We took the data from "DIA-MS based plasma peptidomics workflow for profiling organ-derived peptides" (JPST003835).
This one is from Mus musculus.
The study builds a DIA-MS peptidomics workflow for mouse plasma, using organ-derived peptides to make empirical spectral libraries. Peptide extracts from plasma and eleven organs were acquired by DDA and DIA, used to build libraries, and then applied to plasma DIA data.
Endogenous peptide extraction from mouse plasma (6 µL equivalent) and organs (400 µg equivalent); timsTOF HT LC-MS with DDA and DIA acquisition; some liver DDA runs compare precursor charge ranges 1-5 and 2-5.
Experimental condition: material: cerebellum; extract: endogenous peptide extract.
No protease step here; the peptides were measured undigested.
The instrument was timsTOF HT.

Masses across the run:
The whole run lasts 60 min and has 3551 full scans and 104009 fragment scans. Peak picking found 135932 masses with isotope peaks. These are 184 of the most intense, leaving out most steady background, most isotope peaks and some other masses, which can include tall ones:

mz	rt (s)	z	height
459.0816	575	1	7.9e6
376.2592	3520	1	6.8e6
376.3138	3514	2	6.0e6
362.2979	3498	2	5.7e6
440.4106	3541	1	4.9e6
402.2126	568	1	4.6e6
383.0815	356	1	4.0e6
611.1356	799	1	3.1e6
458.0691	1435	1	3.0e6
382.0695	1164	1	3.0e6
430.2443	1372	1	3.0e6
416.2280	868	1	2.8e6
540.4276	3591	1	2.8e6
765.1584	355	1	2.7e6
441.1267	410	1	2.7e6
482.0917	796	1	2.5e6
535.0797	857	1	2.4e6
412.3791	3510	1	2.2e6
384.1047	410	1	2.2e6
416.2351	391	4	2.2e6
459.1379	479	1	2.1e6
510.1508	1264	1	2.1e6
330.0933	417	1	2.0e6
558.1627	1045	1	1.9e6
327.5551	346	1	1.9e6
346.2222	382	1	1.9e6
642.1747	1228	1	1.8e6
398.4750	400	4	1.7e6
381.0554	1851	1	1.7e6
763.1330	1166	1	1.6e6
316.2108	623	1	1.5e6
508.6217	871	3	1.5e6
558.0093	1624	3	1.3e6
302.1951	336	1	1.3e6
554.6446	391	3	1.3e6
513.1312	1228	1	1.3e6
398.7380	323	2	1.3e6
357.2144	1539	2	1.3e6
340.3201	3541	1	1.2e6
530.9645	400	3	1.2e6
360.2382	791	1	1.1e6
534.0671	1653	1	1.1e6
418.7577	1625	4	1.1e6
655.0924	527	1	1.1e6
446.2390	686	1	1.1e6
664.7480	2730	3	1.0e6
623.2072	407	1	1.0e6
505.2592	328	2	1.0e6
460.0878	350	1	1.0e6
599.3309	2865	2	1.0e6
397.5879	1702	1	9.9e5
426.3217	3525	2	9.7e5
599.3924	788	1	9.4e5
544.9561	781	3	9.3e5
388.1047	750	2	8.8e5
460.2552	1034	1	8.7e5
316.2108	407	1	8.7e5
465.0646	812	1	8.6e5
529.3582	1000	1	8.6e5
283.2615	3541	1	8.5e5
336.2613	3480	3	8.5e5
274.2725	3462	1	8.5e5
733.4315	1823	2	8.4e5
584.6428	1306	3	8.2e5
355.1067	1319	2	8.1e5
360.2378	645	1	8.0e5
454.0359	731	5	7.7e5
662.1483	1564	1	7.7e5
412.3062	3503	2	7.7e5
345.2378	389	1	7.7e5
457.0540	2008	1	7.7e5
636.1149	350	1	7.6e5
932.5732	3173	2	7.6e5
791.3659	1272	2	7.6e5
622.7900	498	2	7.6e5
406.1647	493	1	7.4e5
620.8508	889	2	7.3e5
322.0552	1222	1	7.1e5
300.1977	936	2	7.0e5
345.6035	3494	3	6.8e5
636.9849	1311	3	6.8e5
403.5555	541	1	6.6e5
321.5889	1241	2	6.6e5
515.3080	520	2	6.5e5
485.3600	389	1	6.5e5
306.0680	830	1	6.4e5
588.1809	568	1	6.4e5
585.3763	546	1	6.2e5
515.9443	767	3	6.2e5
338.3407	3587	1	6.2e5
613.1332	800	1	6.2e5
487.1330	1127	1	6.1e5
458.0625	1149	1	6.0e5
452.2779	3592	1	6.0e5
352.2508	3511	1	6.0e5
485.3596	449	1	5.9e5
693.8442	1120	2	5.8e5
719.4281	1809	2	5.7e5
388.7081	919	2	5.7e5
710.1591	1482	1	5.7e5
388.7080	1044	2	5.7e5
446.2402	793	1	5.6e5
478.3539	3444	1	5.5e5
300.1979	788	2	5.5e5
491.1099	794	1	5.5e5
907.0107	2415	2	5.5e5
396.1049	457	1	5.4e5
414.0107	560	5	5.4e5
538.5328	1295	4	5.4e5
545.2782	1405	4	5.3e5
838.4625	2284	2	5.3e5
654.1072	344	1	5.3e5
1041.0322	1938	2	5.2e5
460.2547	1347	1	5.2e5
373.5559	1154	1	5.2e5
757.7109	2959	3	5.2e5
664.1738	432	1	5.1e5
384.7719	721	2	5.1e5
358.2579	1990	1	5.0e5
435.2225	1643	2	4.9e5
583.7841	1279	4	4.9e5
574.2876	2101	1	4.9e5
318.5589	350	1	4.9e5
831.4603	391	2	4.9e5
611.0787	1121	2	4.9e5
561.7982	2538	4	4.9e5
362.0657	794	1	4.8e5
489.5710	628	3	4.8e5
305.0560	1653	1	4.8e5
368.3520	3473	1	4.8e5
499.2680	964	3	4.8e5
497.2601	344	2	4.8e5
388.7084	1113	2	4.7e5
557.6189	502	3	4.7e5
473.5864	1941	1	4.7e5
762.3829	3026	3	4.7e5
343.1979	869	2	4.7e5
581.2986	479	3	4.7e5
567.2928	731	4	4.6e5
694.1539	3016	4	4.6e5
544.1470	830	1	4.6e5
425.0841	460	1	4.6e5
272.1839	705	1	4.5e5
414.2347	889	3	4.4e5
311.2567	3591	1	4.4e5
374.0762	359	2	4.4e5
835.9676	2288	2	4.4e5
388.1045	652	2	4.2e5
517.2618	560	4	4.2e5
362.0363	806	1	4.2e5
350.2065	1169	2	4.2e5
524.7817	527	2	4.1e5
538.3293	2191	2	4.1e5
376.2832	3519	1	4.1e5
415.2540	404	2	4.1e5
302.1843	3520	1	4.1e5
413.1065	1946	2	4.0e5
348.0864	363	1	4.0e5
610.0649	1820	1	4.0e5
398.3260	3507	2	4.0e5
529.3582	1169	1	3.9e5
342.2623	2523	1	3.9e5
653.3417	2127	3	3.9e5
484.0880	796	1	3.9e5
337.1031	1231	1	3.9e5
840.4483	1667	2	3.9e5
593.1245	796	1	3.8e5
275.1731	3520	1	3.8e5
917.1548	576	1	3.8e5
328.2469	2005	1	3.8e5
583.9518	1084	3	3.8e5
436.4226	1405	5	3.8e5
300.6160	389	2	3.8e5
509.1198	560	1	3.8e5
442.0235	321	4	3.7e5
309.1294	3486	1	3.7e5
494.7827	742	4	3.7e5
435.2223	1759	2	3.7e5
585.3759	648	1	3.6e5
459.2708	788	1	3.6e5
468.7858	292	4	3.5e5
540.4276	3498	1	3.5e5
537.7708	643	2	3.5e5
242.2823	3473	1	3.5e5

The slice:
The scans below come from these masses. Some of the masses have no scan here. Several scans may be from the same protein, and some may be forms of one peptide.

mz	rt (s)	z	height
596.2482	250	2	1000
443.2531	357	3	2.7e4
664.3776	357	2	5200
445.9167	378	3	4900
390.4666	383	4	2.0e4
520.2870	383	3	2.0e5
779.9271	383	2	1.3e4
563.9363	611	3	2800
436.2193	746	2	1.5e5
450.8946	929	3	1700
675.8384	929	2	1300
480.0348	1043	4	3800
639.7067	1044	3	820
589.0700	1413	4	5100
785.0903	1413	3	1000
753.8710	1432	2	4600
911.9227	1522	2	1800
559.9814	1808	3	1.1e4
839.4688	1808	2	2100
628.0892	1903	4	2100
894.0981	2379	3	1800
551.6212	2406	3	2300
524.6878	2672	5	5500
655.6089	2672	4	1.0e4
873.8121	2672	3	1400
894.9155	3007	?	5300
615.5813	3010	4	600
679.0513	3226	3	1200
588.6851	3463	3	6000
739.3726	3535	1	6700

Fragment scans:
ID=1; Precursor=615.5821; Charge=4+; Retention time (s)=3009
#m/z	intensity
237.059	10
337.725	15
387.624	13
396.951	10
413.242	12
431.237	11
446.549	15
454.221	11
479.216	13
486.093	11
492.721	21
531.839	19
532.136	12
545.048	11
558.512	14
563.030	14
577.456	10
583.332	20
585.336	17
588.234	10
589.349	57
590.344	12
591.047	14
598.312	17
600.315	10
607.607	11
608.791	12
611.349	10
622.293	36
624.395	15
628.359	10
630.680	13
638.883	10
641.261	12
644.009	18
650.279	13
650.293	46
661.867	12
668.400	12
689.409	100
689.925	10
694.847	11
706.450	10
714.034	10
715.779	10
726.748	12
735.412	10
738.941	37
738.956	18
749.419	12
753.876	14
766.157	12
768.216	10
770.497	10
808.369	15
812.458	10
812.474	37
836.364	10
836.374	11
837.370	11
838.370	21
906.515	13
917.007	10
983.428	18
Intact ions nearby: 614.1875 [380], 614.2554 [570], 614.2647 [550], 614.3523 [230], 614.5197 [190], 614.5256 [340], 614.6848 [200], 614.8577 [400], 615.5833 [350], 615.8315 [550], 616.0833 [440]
Likeliest peptide: RQDSYWFVTVDYLLEKLRK
Conf.: 90%
Assignments:
| m/z | ion |
|---|---|
| 531.839 | y_8²⁺ |
| 589.349 | y_9²⁺ |
| 638.883 | y_10²⁺ |
| 689.409 | y_11²⁺ |
| 738.941 | y_12²⁺ |
| 812.474 | y_13²⁺ |
| 650.293 | b_5 |
| 836.374 | b_6 |
| 983.428 | b_7 |
| 622.293 | a_5 |
| 808.369 | a_6 |
| 837.370 | b_6 13C |

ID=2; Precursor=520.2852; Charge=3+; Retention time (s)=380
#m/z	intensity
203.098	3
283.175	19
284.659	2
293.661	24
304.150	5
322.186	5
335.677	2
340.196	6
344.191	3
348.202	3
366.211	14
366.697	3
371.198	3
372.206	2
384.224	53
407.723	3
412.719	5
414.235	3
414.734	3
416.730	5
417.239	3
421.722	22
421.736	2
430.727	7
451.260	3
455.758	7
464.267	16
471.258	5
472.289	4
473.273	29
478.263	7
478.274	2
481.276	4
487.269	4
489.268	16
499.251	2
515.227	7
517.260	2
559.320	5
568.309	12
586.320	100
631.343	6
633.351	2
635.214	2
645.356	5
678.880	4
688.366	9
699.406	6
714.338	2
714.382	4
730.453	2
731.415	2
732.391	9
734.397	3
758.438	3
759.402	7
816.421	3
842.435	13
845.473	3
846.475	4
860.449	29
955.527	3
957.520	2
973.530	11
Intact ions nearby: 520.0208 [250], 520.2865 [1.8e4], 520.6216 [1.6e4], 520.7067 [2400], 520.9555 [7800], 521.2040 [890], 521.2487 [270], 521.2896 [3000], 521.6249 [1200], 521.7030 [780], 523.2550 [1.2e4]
Likeliest peptide: GASKKSEATIPGKTPS
Conf.: 99%
Assignments:
| m/z | ion |
|---|---|
| 304.150 | y_3 |
| 489.268 | y_5 |
| 586.320 | y_6 |
| 293.661 | y_6²⁺ |
| 699.406 | y_7 |
| 344.191 | b_4 |
| 472.289 | b_5 |
| 559.320 | b_6 |
| 688.366 | b_7 |
| 759.402 | b_8 |
| 860.449 | b_9 |
| 430.727 | b_9²⁺ |
| 973.530 | b_10 |
| 487.269 | b_10²⁺ |
| 678.880 | b_14²⁺ |
| 414.235 | y_4-H2O |
| 471.258 | y_5-H2O |
| 568.309 | y_6-H2O |
| 284.659 | y_6-H2O²⁺ |
| 335.677 | b_7-H2O²⁺ |
| 371.198 | b_8-H2O²⁺ |
| 842.435 | b_9-H2O |
| 421.722 | b_9-H2O²⁺ |
| 955.527 | b_10-H2O |
| 478.263 | b_10-H2O²⁺ |
| 283.175 | internal-PGK |
| 384.224 | internal-PGKT |
| 473.273 | internal-KKSE |
| 481.276 | internal-PGKTP |

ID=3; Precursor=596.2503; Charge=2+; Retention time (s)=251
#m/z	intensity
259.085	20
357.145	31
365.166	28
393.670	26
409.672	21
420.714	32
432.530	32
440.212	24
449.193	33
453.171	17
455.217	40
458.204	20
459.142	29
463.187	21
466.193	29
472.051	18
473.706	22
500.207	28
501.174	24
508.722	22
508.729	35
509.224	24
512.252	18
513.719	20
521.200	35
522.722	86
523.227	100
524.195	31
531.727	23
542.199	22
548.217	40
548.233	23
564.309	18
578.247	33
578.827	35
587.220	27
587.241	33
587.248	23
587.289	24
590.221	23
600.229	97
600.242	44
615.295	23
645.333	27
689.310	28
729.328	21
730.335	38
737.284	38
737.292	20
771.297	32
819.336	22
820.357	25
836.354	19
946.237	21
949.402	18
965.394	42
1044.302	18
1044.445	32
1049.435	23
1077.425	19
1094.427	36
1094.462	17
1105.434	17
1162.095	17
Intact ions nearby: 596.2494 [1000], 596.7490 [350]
Likeliest peptide: PEEVHHGEEE
Conf.: 99%
Assignments:
| m/z | ion |
|---|---|
| 600.229 | y_5 |
| 737.284 | y_6 |
| 836.354 | y_7 |
| 965.394 | y_8 |
| 1094.427 | y_9 |
| 455.217 | b_4 |
| 729.328 | b_6 |
| 365.166 | b_6²⁺ |
| 458.204 | b_8²⁺ |
| 1044.445 | b_9 |
| 522.722 | b_9²⁺ |
| 409.672 | y_7-H2O²⁺ |
| 449.193 | b_8-H2O²⁺ |
| 513.719 | b_9-H2O²⁺ |
| 587.241 | precursor-H2O²⁺ |
| 453.171 | internal-HGEE |
| 523.227 | b_9²⁺ 13C |

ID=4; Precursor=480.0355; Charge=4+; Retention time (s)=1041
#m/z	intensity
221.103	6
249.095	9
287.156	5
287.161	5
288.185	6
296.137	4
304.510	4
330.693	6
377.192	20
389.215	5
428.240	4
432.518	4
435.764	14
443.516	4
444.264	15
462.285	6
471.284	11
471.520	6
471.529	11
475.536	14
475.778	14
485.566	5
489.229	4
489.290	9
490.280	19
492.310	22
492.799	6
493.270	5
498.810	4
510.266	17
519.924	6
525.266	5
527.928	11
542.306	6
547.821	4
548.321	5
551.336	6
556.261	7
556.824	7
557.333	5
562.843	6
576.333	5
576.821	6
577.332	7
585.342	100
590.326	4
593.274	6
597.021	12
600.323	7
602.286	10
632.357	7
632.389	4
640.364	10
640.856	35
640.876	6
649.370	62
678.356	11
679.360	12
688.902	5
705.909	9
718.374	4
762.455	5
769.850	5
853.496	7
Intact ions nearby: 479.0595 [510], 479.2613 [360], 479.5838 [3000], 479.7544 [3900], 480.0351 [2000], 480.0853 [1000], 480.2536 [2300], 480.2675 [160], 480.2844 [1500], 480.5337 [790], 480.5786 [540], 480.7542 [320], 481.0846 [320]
Likeliest peptide: QHKILQGELGGRRALLQ
Conf.: 99%
Assignments:
| m/z | ion |
|---|---|
| 435.764 | y_8²⁺ |
| 492.310 | y_9²⁺ |
| 556.824 | y_10²⁺ |
| 585.342 | y_11²⁺ |
| 649.370 | y_12²⁺ |
| 705.909 | y_13²⁺ |
| 762.455 | y_14²⁺ |
| 551.336 | y_15³⁺ |
| 597.021 | y_16³⁺ |
| 853.496 | y_8-NH3 |
| 547.821 | y_10-H2O²⁺ |
| 548.321 | y_10-NH3²⁺ |
| 576.333 | y_11-H2O²⁺ |
| 576.821 | y_11-NH3²⁺ |
| 640.364 | y_12-H2O²⁺ |
| 640.856 | y_12-NH3²⁺ |
| 249.095 | b_2-NH3 |
| 377.192 | b_3-NH3 |
| 489.290 | b_4-H2O |
| 490.280 | b_4-NH3 |
| 475.536 | precursor-H2O⁴⁺ |
| 475.778 | precursor-NH3⁴⁺ |

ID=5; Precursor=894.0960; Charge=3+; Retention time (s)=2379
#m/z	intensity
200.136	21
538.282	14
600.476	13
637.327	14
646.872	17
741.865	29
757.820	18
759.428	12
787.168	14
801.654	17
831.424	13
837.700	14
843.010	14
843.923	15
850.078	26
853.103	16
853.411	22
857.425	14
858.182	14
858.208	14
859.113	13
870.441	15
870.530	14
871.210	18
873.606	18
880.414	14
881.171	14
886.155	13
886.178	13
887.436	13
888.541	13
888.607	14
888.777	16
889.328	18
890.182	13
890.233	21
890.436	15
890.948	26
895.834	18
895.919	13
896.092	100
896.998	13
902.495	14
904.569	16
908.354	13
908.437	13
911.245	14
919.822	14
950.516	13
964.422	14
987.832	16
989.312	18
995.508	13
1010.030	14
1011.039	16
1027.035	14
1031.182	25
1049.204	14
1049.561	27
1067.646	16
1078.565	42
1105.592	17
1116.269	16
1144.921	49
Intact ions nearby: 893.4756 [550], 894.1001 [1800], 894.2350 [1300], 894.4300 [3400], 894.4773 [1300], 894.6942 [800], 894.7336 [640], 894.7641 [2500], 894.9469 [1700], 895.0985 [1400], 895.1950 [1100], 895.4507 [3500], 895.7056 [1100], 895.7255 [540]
Likeliest peptide: none found

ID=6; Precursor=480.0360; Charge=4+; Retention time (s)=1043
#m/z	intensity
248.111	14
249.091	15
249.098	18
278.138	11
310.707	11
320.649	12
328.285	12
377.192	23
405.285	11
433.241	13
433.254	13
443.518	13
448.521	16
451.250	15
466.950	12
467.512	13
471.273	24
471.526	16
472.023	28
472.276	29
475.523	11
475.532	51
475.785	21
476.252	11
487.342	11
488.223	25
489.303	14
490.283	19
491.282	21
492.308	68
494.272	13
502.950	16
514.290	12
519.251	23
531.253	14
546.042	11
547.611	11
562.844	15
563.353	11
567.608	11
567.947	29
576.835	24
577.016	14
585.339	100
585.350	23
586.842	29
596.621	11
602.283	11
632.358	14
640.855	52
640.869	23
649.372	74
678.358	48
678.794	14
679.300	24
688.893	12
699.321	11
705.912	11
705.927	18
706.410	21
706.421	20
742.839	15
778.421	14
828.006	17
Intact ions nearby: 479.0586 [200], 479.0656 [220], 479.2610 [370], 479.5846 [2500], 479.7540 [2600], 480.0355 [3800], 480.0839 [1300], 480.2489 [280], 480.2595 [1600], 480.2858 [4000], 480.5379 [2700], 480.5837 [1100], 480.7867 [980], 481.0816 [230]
The same precursor as scan 4 and at about the same time. Shared peaks include scan 4's y_9²⁺, y_11²⁺, y_12²⁺ and y_13²⁺.
Likeliest peptide: QHKILQGELGGRRALLQ
Conf.: 90%
Assignments:
| m/z | ion |
|---|---|
| 492.308 | y_9²⁺ |
| 585.339 | y_11²⁺ |
| 649.372 | y_12²⁺ |
| 433.254 | y_12³⁺ |
| 705.912 | y_13²⁺ |
| 576.835 | y_11-NH3²⁺ |
| 640.855 | y_12-NH3²⁺ |
| 248.111 | b_2-H2O |
| 249.098 | b_2-NH3 |
| 377.192 | b_3-NH3 |
| 490.283 | b_4-NH3 |
| 475.532 | precursor-H2O⁴⁺ |
| 475.785 | precursor-NH3⁴⁺ |

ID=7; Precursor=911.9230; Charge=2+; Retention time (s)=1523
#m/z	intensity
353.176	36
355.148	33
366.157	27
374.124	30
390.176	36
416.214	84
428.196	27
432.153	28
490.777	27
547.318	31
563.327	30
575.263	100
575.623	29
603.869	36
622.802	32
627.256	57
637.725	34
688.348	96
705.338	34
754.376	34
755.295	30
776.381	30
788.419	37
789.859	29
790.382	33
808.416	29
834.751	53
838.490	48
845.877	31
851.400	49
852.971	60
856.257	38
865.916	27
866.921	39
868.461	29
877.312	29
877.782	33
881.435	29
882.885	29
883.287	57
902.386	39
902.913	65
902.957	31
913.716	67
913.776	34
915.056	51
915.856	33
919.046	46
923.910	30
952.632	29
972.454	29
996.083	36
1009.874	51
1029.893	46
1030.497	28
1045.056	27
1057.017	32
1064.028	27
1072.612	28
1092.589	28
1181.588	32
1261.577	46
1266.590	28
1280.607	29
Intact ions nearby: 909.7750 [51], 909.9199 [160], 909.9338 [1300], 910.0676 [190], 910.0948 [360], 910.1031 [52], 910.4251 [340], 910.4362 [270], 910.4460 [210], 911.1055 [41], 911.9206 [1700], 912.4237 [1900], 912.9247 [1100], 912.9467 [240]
Likeliest peptide: GSGDGGAAAQSLYIANHAY
Conf.: 90%
Assignments:
| m/z | ion |
|---|---|
| 390.176 | y_3 |
| 575.263 | y_5 |
| 688.348 | y_6 |
| 851.400 | y_7 |
| 374.124 | b_5 |
| 972.454 | b_12 |
| 755.295 | b_10-NH3 |
| 902.913 | precursor-H2O²⁺ |

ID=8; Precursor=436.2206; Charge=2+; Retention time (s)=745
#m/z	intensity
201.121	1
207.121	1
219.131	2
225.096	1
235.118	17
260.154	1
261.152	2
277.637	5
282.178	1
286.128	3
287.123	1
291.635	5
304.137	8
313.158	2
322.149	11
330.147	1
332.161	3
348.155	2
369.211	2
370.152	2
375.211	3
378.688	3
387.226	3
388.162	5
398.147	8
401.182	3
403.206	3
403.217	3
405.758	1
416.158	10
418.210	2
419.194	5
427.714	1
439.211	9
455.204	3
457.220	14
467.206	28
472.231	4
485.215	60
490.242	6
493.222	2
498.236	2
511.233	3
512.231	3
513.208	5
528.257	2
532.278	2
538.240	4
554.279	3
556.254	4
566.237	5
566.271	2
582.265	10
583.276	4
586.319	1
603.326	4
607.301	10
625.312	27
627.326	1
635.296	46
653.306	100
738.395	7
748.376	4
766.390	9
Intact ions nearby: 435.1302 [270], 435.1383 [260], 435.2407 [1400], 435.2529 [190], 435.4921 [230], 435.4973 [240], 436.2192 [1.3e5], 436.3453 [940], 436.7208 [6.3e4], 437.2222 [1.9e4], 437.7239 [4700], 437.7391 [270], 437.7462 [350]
Likeliest peptide: PHSYPALS
Conf.: 99%
Assignments:
| m/z | ion |
|---|---|
| 219.131 | y_2 |
| 387.226 | y_4 |
| 235.118 | b_2 |
| 322.149 | b_3 |
| 485.215 | b_4 |
| 582.265 | b_5 |
| 291.635 | b_5²⁺ |
| 653.306 | b_6 |
| 766.390 | b_7 |
| 201.121 | y_2-H2O |
| 369.211 | y_4-H2O |
| 532.278 | y_5-H2O |
| 378.688 | y_7-H2O²⁺ |
| 304.137 | b_3-H2O |
| 467.206 | b_4-H2O |
| 635.296 | b_6-H2O |
| 748.376 | b_7-H2O |
| 207.121 | a_2 |
| 457.220 | a_4 |
| 738.395 | a_7 |
| 427.714 | precursor-NH3²⁺ |
| 225.096 | internal-HS |
| 282.178 | internal-PAL |
| 332.161 | internal-YPA |
| 348.155 | internal-SYP |
| 370.152 | internal-HSY-H2O |
| 388.162 | internal-HSY |
| 419.194 | internal-SYPA |

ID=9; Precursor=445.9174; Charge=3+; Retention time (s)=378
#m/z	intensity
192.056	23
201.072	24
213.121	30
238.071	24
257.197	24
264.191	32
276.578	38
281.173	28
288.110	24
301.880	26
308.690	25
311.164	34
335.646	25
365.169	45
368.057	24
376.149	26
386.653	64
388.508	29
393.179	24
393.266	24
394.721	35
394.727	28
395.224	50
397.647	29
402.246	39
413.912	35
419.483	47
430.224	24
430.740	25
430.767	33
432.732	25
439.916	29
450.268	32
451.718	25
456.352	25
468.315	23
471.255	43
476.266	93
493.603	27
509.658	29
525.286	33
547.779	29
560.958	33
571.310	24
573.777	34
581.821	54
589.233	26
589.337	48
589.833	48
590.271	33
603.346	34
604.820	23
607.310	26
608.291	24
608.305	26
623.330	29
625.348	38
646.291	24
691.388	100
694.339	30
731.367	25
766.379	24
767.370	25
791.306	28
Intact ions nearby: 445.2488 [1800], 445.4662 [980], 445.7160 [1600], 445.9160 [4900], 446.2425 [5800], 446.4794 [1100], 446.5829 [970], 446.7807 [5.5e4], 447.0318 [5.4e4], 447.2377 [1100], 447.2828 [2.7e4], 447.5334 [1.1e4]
Likeliest peptide: SAKRKASMGMLR
Conf.: 90%
Assignments:
| m/z | ion |
|---|---|
| 476.266 | y_4 |
| 607.310 | y_5 |
| 694.339 | y_6 |
| 525.286 | y_9²⁺ |
| 589.337 | y_10²⁺ |
| 430.740 | b_8²⁺ |
| 590.271 | y_5-NH3 |
| 439.916 | precursor-H2O³⁺ |

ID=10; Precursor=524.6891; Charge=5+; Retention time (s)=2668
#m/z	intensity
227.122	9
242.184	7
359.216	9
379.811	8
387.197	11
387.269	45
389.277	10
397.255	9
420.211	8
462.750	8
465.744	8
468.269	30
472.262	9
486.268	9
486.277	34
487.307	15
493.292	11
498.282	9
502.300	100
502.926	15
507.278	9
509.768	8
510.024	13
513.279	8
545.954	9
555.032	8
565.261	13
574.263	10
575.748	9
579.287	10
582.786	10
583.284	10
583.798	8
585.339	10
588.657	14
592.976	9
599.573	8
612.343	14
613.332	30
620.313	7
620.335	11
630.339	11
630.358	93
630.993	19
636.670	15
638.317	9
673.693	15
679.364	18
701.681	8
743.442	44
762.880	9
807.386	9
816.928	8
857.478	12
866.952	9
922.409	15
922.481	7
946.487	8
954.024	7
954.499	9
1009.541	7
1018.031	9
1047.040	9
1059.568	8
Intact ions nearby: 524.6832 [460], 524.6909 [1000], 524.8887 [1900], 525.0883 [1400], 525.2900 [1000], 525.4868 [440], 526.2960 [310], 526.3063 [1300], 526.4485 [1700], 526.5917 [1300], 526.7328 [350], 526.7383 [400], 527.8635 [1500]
Likeliest peptide: (+42.01)-ALKMVKGSIDRMFDKNLQDLVR
Conf.: 90%
Assignments:
| m/z | ion |
|---|---|
| 387.269 | y_3 |
| 502.300 | y_4 |
| 630.358 | y_5 |
| 743.442 | y_6 |
| 493.292 | y_8²⁺ |
| 1018.031 | y_17²⁺ |
| 486.277 | b_4 |
| 585.339 | b_5 |
| 857.478 | b_8 |
| 507.278 | b_13³⁺ |
| 1059.568 | b_18²⁺ |
| 612.343 | y_5-H2O |
| 613.332 | y_5-NH3 |
| 816.928 | y_13-NH3²⁺ |
| 1009.541 | y_17-NH3²⁺ |
| 468.269 | b_4-H2O |
| 487.307 | internal-KMVK |

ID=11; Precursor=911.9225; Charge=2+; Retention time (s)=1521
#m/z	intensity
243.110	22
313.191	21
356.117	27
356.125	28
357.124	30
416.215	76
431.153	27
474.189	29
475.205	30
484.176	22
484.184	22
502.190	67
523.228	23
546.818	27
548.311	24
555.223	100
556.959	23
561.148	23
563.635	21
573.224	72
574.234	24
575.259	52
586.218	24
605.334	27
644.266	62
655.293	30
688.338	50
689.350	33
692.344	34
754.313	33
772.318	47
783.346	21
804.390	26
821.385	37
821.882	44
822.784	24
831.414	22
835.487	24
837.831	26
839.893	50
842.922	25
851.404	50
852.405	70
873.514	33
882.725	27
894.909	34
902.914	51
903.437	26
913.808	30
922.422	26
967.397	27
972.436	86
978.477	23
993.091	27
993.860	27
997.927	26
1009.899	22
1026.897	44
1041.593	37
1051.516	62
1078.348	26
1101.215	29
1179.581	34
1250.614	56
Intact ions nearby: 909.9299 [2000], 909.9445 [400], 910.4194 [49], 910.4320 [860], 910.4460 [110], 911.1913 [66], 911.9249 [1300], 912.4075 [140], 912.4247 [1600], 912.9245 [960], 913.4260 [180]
The same precursor as scan 7 and at about the same time. Shared peaks include scan 7's b_12, y_5, y_6 and y_7.
Likeliest peptide: GSGDGGAAAQSLYIANHAY
Conf.: 99%
Assignments:
| m/z | ion |
|---|---|
| 575.259 | y_5 |
| 688.338 | y_6 |
| 851.404 | y_7 |
| 1051.516 | y_9 |
| 1179.581 | y_10 |
| 1250.614 | y_11 |
| 839.893 | y_17²⁺ |
| 431.153 | b_6 |
| 502.190 | b_7 |
| 573.224 | b_8 |
| 644.266 | b_9 |
| 772.318 | b_10 |
| 972.436 | b_12 |
| 821.385 | b_18²⁺ |
| 356.117 | b_5-H2O |
| 484.176 | b_7-H2O |
| 555.223 | b_8-H2O |
| 754.313 | b_10-H2O |
| 902.914 | precursor-H2O²⁺ |
| 821.882 | b_18²⁺ 13C |

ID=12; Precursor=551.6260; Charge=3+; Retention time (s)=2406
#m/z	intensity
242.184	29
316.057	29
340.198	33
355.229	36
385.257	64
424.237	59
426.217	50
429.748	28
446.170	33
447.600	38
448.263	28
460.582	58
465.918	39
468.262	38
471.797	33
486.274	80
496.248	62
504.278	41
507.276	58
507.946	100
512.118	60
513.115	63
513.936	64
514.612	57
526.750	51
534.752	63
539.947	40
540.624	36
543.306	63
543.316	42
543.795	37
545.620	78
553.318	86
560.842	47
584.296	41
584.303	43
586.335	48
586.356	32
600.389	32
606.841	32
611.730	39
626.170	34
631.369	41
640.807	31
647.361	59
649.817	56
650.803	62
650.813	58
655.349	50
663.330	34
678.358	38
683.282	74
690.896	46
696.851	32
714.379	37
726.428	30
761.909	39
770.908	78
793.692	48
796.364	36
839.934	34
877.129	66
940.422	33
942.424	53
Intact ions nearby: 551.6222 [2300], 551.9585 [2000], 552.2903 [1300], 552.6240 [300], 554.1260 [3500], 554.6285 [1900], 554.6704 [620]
Likeliest peptide: (+42.01)-ALKMVKGSIDRMFD
Conf.: 99%
Assignments:
| m/z | ion |
|---|---|
| 683.282 | y_5 |
| 796.364 | y_6 |
| 940.422 | y_8 |
| 534.752 | y_9²⁺ |
| 584.296 | y_10²⁺ |
| 649.817 | y_11²⁺ |
| 513.936 | y_13³⁺ |
| 355.229 | b_3 |
| 486.274 | b_4 |
| 543.306 | b_10²⁺ |
| 640.807 | y_11-H2O²⁺ |
| 468.262 | b_4-H2O |
| 678.358 | b_12-NH3²⁺ |
| 545.620 | precursor-H2O³⁺ |

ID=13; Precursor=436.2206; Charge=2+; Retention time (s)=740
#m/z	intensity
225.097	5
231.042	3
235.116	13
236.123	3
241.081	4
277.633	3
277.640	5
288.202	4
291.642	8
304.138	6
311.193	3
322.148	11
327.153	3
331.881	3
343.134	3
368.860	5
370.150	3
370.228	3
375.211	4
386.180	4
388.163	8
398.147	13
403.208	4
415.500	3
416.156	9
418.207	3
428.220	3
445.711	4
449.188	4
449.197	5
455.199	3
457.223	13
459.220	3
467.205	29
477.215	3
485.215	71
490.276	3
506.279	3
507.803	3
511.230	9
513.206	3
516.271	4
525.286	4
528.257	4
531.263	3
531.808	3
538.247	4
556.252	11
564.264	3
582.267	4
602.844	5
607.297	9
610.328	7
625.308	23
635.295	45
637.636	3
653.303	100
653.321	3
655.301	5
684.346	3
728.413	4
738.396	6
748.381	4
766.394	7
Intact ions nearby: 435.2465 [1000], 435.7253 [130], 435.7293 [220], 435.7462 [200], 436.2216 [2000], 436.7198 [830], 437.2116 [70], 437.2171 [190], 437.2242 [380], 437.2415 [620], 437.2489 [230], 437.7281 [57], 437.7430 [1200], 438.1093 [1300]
The same precursor as scan 8 and at about the same time. The peaks in common include that scan's b_2, b_3, b_4, b_5, b_5²⁺, b_6 and b_7.
Likeliest peptide: PHSYPALS
Conf.: 90%
Assignments:
| m/z | ion |
|---|---|
| 235.116 | b_2 |
| 322.148 | b_3 |
| 485.215 | b_4 |
| 582.267 | b_5 |
| 291.642 | b_5²⁺ |
| 653.303 | b_6 |
| 327.153 | b_6²⁺ |
| 766.394 | b_7 |
| 304.138 | b_3-H2O |
| 467.205 | b_4-H2O |
| 564.264 | b_5-H2O |
| 635.295 | b_6-H2O |
| 748.381 | b_7-H2O |
| 625.308 | a_6 |
| 738.396 | a_7 |
| 225.097 | internal-HS |
| 370.150 | internal-HSY-H2O |
| 388.163 | internal-HSY |

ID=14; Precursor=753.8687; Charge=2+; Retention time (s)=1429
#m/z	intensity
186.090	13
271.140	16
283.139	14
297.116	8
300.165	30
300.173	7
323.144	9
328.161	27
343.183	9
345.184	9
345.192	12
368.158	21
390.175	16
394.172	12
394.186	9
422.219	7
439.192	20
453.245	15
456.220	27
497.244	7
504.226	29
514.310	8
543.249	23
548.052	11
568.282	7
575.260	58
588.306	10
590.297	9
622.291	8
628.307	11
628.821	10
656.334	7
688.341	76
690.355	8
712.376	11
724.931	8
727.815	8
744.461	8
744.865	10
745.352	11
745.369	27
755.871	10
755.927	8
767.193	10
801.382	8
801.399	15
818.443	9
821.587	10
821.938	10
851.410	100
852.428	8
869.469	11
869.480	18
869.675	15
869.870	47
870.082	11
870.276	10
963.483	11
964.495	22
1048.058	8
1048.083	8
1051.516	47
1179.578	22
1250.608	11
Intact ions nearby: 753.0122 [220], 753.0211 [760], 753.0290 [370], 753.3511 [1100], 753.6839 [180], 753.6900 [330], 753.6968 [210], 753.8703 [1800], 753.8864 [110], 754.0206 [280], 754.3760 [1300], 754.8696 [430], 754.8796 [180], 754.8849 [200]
Compared with scan 11, this peptide measures about 316.11 Da lighter. Recurring here: that scan's y_5, y_6, y_7, y_9, y_10 and y_11. Moved by the same mass: that scan's b_9 to 328.161 (b_5 here), b_10 to 456.220 (b_6 here), b_12 to 656.334 (b_8 here).
Likeliest peptide: GGAAAQSLYIANHAY
Conf.: 99%
Assignments:
| m/z | ion |
|---|---|
| 390.175 | y_3 |
| 504.226 | y_4 |
| 575.260 | y_5 |
| 688.341 | y_6 |
| 851.410 | y_7 |
| 964.495 | y_8 |
| 1051.516 | y_9 |
| 1179.578 | y_10 |
| 590.297 | y_10²⁺ |
| 1250.608 | y_11 |
| 186.090 | b_3 |
| 328.161 | b_5 |
| 456.220 | b_6 |
| 543.249 | b_7 |
| 656.334 | b_8 |
| 439.192 | b_6-NH3 |
| 801.382 | b_9-H2O |
| 300.165 | a_5 |
| 744.865 | precursor-H2O²⁺ |
| 745.352 | precursor-NH3²⁺ |
| 271.140 | internal-AAQ |
| 323.144 | internal-ANH |
| 394.186 | internal-ANHA |

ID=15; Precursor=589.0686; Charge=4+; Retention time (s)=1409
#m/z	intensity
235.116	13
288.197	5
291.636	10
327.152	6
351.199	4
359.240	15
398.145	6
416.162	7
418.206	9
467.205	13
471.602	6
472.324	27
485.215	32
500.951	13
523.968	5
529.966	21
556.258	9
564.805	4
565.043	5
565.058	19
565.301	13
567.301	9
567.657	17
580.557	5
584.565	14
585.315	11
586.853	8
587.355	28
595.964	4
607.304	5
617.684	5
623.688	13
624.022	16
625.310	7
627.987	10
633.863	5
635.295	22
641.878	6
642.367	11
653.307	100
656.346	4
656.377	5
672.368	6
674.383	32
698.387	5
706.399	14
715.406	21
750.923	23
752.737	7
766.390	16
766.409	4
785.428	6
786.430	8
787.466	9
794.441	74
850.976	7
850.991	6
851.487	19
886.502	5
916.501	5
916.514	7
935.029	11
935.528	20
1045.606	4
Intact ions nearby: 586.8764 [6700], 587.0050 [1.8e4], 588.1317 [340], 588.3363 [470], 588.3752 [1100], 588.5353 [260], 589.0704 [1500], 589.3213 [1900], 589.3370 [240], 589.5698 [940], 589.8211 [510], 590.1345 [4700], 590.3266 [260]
Relative to scan 8, the neutral mass is about 1481.82 Da heavier. Shared peaks include that scan's b_2, b_4, b_5²⁺, b_6 and b_7.
Likeliest peptide: PHSYPALSAEQKKELSDIALR
Conf.: 99%
Assignments:
| m/z | ion |
|---|---|
| 359.240 | y_3 |
| 472.324 | y_4 |
| 587.355 | y_5 |
| 674.383 | y_6 |
| 787.466 | y_7 |
| 916.514 | y_8 |
| 586.853 | y_10²⁺ |
| 715.406 | y_12²⁺ |
| 750.923 | y_13²⁺ |
| 500.951 | y_13³⁺ |
| 794.441 | y_14²⁺ |
| 529.966 | y_14³⁺ |
| 850.976 | y_15²⁺ |
| 567.657 | y_15³⁺ |
| 886.502 | y_16²⁺ |
| 935.029 | y_17²⁺ |
| 623.688 | y_17³⁺ |
| 752.737 | y_20³⁺ |
| 564.805 | y_20⁴⁺ |
| 235.116 | b_2 |
| 485.215 | b_4 |
| 291.636 | b_5²⁺ |
| 653.307 | b_6 |
| 327.152 | b_6²⁺ |
| 766.390 | b_7 |
| 627.987 | b_17³⁺ |
| 656.377 | y_6-H2O |
| 641.878 | y_11-H2O²⁺ |
| 642.367 | y_11-NH3²⁺ |
| 706.399 | y_12-H2O²⁺ |
| 785.428 | y_14-H2O²⁺ |
| 467.205 | b_4-H2O |
| 635.295 | b_6-H2O |
| 418.206 | b_8-H2O²⁺ |
| 625.310 | a_6 |
| 584.565 | precursor-H2O⁴⁺ |
| 624.022 | y_17³⁺ 13C |
| 935.528 | y_17²⁺ 13C |

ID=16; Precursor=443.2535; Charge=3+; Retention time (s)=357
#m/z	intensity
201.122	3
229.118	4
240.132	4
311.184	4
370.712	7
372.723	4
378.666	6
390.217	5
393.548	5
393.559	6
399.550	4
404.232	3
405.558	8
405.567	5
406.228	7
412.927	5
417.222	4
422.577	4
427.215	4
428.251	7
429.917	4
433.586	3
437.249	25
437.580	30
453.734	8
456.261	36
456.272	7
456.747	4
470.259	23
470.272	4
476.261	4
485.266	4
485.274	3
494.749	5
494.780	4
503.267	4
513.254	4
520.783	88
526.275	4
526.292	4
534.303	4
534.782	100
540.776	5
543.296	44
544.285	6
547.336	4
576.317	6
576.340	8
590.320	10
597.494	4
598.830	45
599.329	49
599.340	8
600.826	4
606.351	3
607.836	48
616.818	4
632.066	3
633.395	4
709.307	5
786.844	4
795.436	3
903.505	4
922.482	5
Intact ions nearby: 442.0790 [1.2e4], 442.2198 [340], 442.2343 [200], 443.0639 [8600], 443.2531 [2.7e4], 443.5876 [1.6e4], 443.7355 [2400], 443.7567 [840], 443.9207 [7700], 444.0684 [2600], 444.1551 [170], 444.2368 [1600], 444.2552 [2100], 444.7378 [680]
Likeliest peptide: VERQARAGAEKL
Conf.: 99%
Assignments:
| m/z | ion |
|---|---|
| 372.723 | y_7²⁺ |
| 229.118 | b_2 |
| 370.712 | b_6²⁺ |
| 406.228 | b_7²⁺ |
| 470.259 | b_9²⁺ |
| 534.782 | b_10²⁺ |
| 598.830 | b_11²⁺ |
| 922.482 | b_9-NH3 |
| 590.320 | b_11-NH3²⁺ |
| 201.122 | a_2 |
| 437.249 | precursor-H2O³⁺ |
| 437.580 | precursor-NH3³⁺ |
| 599.329 | b_11²⁺ 13C |

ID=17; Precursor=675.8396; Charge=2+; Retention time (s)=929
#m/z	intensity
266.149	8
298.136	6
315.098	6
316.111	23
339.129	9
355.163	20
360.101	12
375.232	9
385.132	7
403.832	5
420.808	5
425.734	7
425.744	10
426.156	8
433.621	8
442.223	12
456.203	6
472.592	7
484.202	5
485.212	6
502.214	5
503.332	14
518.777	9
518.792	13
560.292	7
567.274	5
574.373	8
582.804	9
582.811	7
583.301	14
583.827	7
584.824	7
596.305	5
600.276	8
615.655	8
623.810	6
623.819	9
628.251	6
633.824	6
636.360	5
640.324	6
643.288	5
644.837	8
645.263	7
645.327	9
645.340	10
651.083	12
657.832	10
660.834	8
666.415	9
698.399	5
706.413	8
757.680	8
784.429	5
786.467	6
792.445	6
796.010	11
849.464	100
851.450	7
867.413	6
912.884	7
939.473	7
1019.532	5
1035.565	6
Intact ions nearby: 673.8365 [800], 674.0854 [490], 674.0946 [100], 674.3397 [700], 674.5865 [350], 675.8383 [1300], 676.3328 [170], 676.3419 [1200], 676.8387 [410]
Likeliest peptide: ADESVGSMAKRLS
Conf.: 99%
Assignments:
| m/z | ion |
|---|---|
| 375.232 | y_3 |
| 503.332 | y_4 |
| 574.373 | y_5 |
| 792.445 | y_7 |
| 849.464 | y_8 |
| 1035.565 | y_10 |
| 582.804 | y_11²⁺ |
| 640.324 | y_12²⁺ |
| 316.111 | b_3 |
| 502.214 | b_5 |
| 385.132 | b_4-H2O |
| 484.202 | b_5-H2O |
| 628.251 | b_7-H2O |

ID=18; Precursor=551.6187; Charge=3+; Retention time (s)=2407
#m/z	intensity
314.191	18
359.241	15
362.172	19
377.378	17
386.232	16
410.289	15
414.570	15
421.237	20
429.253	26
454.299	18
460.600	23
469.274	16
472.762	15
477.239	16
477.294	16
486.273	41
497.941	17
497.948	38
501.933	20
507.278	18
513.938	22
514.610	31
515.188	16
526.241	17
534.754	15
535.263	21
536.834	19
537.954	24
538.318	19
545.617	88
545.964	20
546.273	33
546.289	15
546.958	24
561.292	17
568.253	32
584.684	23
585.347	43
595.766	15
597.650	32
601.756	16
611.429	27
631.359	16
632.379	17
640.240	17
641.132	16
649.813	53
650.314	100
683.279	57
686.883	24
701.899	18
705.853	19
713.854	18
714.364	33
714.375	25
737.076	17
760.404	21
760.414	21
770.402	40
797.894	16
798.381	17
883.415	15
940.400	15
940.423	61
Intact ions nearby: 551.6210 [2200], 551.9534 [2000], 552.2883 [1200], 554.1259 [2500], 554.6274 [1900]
Same precursor as scan 12 and at about the same time. Shared peaks include that scan's b_4, y_5, y_8, y_9²⁺, y_11²⁺ and y_13³⁺.
Likeliest peptide: (+42.01)-ALKMVKGSIDRMFD
Conf.: 99%
Assignments:
| m/z | ion |
|---|---|
| 568.253 | y_4 |
| 683.279 | y_5 |
| 883.415 | y_7 |
| 940.423 | y_8 |
| 534.754 | y_9²⁺ |
| 649.813 | y_11²⁺ |
| 713.854 | y_12²⁺ |
| 770.402 | y_13²⁺ |
| 513.938 | y_13³⁺ |
| 486.273 | b_4 |
| 585.347 | b_5 |
| 429.253 | b_8²⁺ |
| 686.883 | b_12²⁺ |
| 760.414 | b_13²⁺ |
| 526.241 | y_9-NH3²⁺ |
| 545.617 | precursor-H2O³⁺ |

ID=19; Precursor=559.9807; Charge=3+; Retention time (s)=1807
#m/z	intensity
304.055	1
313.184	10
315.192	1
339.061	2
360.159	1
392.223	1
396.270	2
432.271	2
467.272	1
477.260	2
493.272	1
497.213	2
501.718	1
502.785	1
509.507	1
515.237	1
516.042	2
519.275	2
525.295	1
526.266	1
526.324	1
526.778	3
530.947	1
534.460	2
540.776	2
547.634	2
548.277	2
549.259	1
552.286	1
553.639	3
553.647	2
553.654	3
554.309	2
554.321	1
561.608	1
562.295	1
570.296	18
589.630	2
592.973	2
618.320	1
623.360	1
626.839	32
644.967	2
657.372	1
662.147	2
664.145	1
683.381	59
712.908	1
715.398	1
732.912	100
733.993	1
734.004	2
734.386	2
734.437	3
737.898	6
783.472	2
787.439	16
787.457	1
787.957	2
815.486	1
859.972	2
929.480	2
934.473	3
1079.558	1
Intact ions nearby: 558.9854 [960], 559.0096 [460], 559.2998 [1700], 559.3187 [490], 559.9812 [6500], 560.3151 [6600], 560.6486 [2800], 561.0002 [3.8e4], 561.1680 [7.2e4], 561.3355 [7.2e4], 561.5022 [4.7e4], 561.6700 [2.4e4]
Likeliest peptide: NVVLLSTNYLETRR
Conf.: 90%
Assignments:
| m/z | ion |
|---|---|
| 432.271 | y_3 |
| 526.778 | y_8²⁺ |
| 570.296 | y_9²⁺ |
| 626.839 | y_10²⁺ |
| 683.381 | y_11²⁺ |
| 732.912 | y_12²⁺ |
| 313.184 | b_3 |
| 657.372 | y_5-NH3 |
| 934.473 | y_7-NH3 |
| 618.320 | y_10-NH3²⁺ |
| 554.309 | precursor-NH3³⁺ |

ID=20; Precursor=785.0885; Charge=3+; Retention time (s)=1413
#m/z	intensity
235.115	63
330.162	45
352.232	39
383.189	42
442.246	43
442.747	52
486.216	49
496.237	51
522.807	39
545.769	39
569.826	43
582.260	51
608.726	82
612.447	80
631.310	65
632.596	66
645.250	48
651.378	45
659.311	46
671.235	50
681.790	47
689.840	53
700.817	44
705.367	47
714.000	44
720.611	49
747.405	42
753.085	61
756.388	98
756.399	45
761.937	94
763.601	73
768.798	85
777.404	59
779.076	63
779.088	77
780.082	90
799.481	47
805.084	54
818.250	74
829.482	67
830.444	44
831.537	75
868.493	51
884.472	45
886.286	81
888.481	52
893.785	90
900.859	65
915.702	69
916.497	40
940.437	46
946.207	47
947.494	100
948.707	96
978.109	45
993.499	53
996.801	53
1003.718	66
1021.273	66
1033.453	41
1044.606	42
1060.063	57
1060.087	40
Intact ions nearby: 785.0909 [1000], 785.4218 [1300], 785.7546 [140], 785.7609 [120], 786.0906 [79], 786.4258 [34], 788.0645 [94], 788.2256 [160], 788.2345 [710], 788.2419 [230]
Likeliest peptide: PHSYPALSAEQKKELSDIALR
Conf.: 60%
Other candidates: something unlisted 40%
Assignments:
| m/z | ion |
|---|---|
| 916.497 | y_8 |
| 1044.606 | y_9 |
| 522.807 | y_9²⁺ |
| 1060.063 | y_19²⁺ |
| 235.115 | b_2 |
| 582.260 | b_5 |
| 779.088 | precursor-H2O³⁺ |

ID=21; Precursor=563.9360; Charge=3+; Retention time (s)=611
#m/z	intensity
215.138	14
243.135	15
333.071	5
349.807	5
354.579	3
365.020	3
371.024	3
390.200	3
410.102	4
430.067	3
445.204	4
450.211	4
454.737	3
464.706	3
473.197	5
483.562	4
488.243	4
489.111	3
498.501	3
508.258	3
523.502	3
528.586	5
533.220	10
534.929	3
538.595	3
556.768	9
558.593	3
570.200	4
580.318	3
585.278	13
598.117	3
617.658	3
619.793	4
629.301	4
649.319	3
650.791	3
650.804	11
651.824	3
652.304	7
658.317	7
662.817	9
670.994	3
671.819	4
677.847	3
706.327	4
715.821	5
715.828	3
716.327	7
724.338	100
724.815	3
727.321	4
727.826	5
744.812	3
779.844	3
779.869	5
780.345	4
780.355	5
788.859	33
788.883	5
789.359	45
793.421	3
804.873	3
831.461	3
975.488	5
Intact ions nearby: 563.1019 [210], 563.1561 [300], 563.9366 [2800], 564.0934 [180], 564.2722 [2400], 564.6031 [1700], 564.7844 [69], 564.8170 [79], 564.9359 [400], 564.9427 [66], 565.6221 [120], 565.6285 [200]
Likeliest peptide: LEFMGHGKEKPENSS
Conf.: 99%
Assignments:
| m/z | ion |
|---|---|
| 533.220 | y_5 |
| 975.488 | y_9 |
| 488.243 | y_9²⁺ |
| 556.768 | y_10²⁺ |
| 585.278 | y_11²⁺ |
| 650.804 | y_12²⁺ |
| 724.338 | y_13²⁺ |
| 788.859 | y_14²⁺ |
| 243.135 | b_2 |
| 390.200 | b_3 |
| 715.821 | y_13-NH3²⁺ |
| 779.844 | y_14-H2O²⁺ |
| 780.345 | y_14-NH3²⁺ |
| 215.138 | a_2 |
| 473.197 | internal-FMGH |
| 716.327 | y_13-NH3²⁺ 13C |
| 789.359 | y_14²⁺ 13C |

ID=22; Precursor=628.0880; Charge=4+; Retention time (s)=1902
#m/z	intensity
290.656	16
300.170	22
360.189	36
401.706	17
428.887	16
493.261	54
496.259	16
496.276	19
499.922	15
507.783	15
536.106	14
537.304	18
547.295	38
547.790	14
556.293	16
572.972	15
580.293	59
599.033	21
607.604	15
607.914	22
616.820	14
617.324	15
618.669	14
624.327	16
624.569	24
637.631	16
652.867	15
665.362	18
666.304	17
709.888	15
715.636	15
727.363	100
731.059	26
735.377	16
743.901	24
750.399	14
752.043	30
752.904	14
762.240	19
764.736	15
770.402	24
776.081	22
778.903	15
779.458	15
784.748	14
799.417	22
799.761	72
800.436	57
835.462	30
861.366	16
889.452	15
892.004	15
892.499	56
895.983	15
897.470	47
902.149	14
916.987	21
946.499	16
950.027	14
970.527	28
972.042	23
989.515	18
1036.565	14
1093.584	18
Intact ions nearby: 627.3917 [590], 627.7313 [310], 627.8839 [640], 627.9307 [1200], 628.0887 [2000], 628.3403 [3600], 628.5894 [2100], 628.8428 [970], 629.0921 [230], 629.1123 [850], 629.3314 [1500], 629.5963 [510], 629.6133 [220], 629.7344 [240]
Likeliest peptide: LAAQWPTHVKHFPVGLFSGSKTT
Conf.: 90%
Assignments:
| m/z | ion |
|---|---|
| 493.261 | y_5 |
| 580.293 | y_6 |
| 290.656 | y_6²⁺ |
| 727.363 | y_7 |
| 897.470 | y_9 |
| 1093.584 | y_11 |
| 547.295 | y_11²⁺ |
| 970.527 | y_18²⁺ |
| 799.417 | y_22³⁺ |
| 835.462 | b_15²⁺ |
| 892.004 | b_16²⁺ |
| 750.399 | b_7-H2O |
| 360.189 | internal-SGSK |

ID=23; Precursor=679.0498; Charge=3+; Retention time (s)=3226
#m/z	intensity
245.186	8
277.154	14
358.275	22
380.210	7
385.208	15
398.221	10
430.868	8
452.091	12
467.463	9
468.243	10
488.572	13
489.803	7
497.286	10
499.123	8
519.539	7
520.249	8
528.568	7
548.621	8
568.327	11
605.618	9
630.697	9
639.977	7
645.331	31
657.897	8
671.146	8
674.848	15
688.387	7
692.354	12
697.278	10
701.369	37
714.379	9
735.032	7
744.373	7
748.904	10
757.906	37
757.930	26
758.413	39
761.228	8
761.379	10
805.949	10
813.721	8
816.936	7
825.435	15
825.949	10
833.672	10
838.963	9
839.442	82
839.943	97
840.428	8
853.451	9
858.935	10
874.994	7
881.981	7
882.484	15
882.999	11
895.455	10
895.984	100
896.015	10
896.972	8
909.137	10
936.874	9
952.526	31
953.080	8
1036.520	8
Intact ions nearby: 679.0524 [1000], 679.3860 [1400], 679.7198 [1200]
Likeliest peptide: HLFVGSQPGEVHILYLLL
Conf.: 90%
Assignments:
| m/z | ion |
|---|---|
| 245.186 | y_2 |
| 358.275 | y_3 |
| 398.221 | b_3 |
| 497.286 | b_4 |
| 385.208 | b_7²⁺ |
| 701.369 | b_13²⁺ |
| 757.906 | b_14²⁺ |
| 839.442 | b_15²⁺ |
| 895.984 | b_16²⁺ |
| 952.526 | b_17²⁺ |
| 380.210 | b_3-H2O |
| 692.354 | b_13-H2O²⁺ |
| 748.904 | b_14-H2O²⁺ |
| 520.249 | internal-PGEVH |
| 758.413 | b_14²⁺ 13C |
| 839.943 | b_15²⁺ 13C |

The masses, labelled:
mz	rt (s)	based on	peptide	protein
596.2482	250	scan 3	PEEVHHGEEE	Hsp90ab1
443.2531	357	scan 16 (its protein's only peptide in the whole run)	VERQARAGAEKL	Usp3 (rests on one peptide)
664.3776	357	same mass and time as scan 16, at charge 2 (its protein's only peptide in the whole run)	VERQARAGAEKL	Usp3 (rests on one peptide)
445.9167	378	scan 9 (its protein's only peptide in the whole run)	SAKRKASMGMLR	Arhgap5 (rests on one peptide)
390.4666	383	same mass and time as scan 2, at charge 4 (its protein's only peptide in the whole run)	GASKKSEATIPGKTPS	D8Ertd738e (rests on one peptide)
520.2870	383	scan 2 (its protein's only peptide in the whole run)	GASKKSEATIPGKTPS	D8Ertd738e (rests on one peptide)
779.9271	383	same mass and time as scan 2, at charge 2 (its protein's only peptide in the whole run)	GASKKSEATIPGKTPS	D8Ertd738e (rests on one peptide)
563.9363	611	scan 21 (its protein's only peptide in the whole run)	LEFMGHGKEKPENSS	Triap1 (rests on one peptide)
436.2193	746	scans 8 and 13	PHSYPALS	Aldoc
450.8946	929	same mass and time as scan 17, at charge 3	ADESVGSMAKRLS	Aldoc
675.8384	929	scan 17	ADESVGSMAKRLS	Aldoc
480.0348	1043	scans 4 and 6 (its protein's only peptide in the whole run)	QHKILQGELGGRRALLQ	Sptbn4 (rests on one peptide)
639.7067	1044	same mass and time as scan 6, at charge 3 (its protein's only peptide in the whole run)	QHKILQGELGGRRALLQ	Sptbn4 (rests on one peptide)
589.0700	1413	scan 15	PHSYPALSAEQKKELSDIALR	Aldoc
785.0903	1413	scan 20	PHSYPALSAEQKKELSDIALR (uncertain)	Aldoc, if the peptide is right
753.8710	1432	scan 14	GGAAAQSLYIANHAY	Aldoc
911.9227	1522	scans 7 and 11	GSGDGGAAAQSLYIANHAY	Aldoc
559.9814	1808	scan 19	NVVLLSTNYLETRR	Letmd1
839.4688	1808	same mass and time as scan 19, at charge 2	NVVLLSTNYLETRR	Letmd1
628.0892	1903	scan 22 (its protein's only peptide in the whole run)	LAAQWPTHVKHFPVGLFSGSKTT	Pacs1 (rests on one peptide)
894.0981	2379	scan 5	not assigned	-
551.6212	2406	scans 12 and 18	(+42.01)-ALKMVKGSIDRMFD	Ap3d1
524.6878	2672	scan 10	(+42.01)-ALKMVKGSIDRMFDKNLQDLVR	Ap3d1
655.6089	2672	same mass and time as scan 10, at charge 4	(+42.01)-ALKMVKGSIDRMFDKNLQDLVR	Ap3d1
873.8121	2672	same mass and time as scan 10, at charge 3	(+42.01)-ALKMVKGSIDRMFDKNLQDLVR	Ap3d1
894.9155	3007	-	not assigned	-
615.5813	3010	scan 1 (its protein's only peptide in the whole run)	RQDSYWFVTVDYLLEKLRK	Hint3 (rests on one peptide)
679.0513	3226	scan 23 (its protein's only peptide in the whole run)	HLFVGSQPGEVHILYLLL	Sh2d5 (rests on one peptide)
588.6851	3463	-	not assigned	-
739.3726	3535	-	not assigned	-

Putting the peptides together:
- Scans 7, 8, 11, 13, 14, 15 and 17: 5 peptides of Fructose-bisphosphate aldolase C (Aldoc, P05063). These scans cover residues 2-22, 33-45 and 345-363 of its 363 residues. Scan 20 may belong here too.
- Scans 10, 12 and 18: 2 peptides of AP-3 complex subunit delta-1 (Ap3d1, O54774). These scans cover residues 2-23 of its 1199 residues.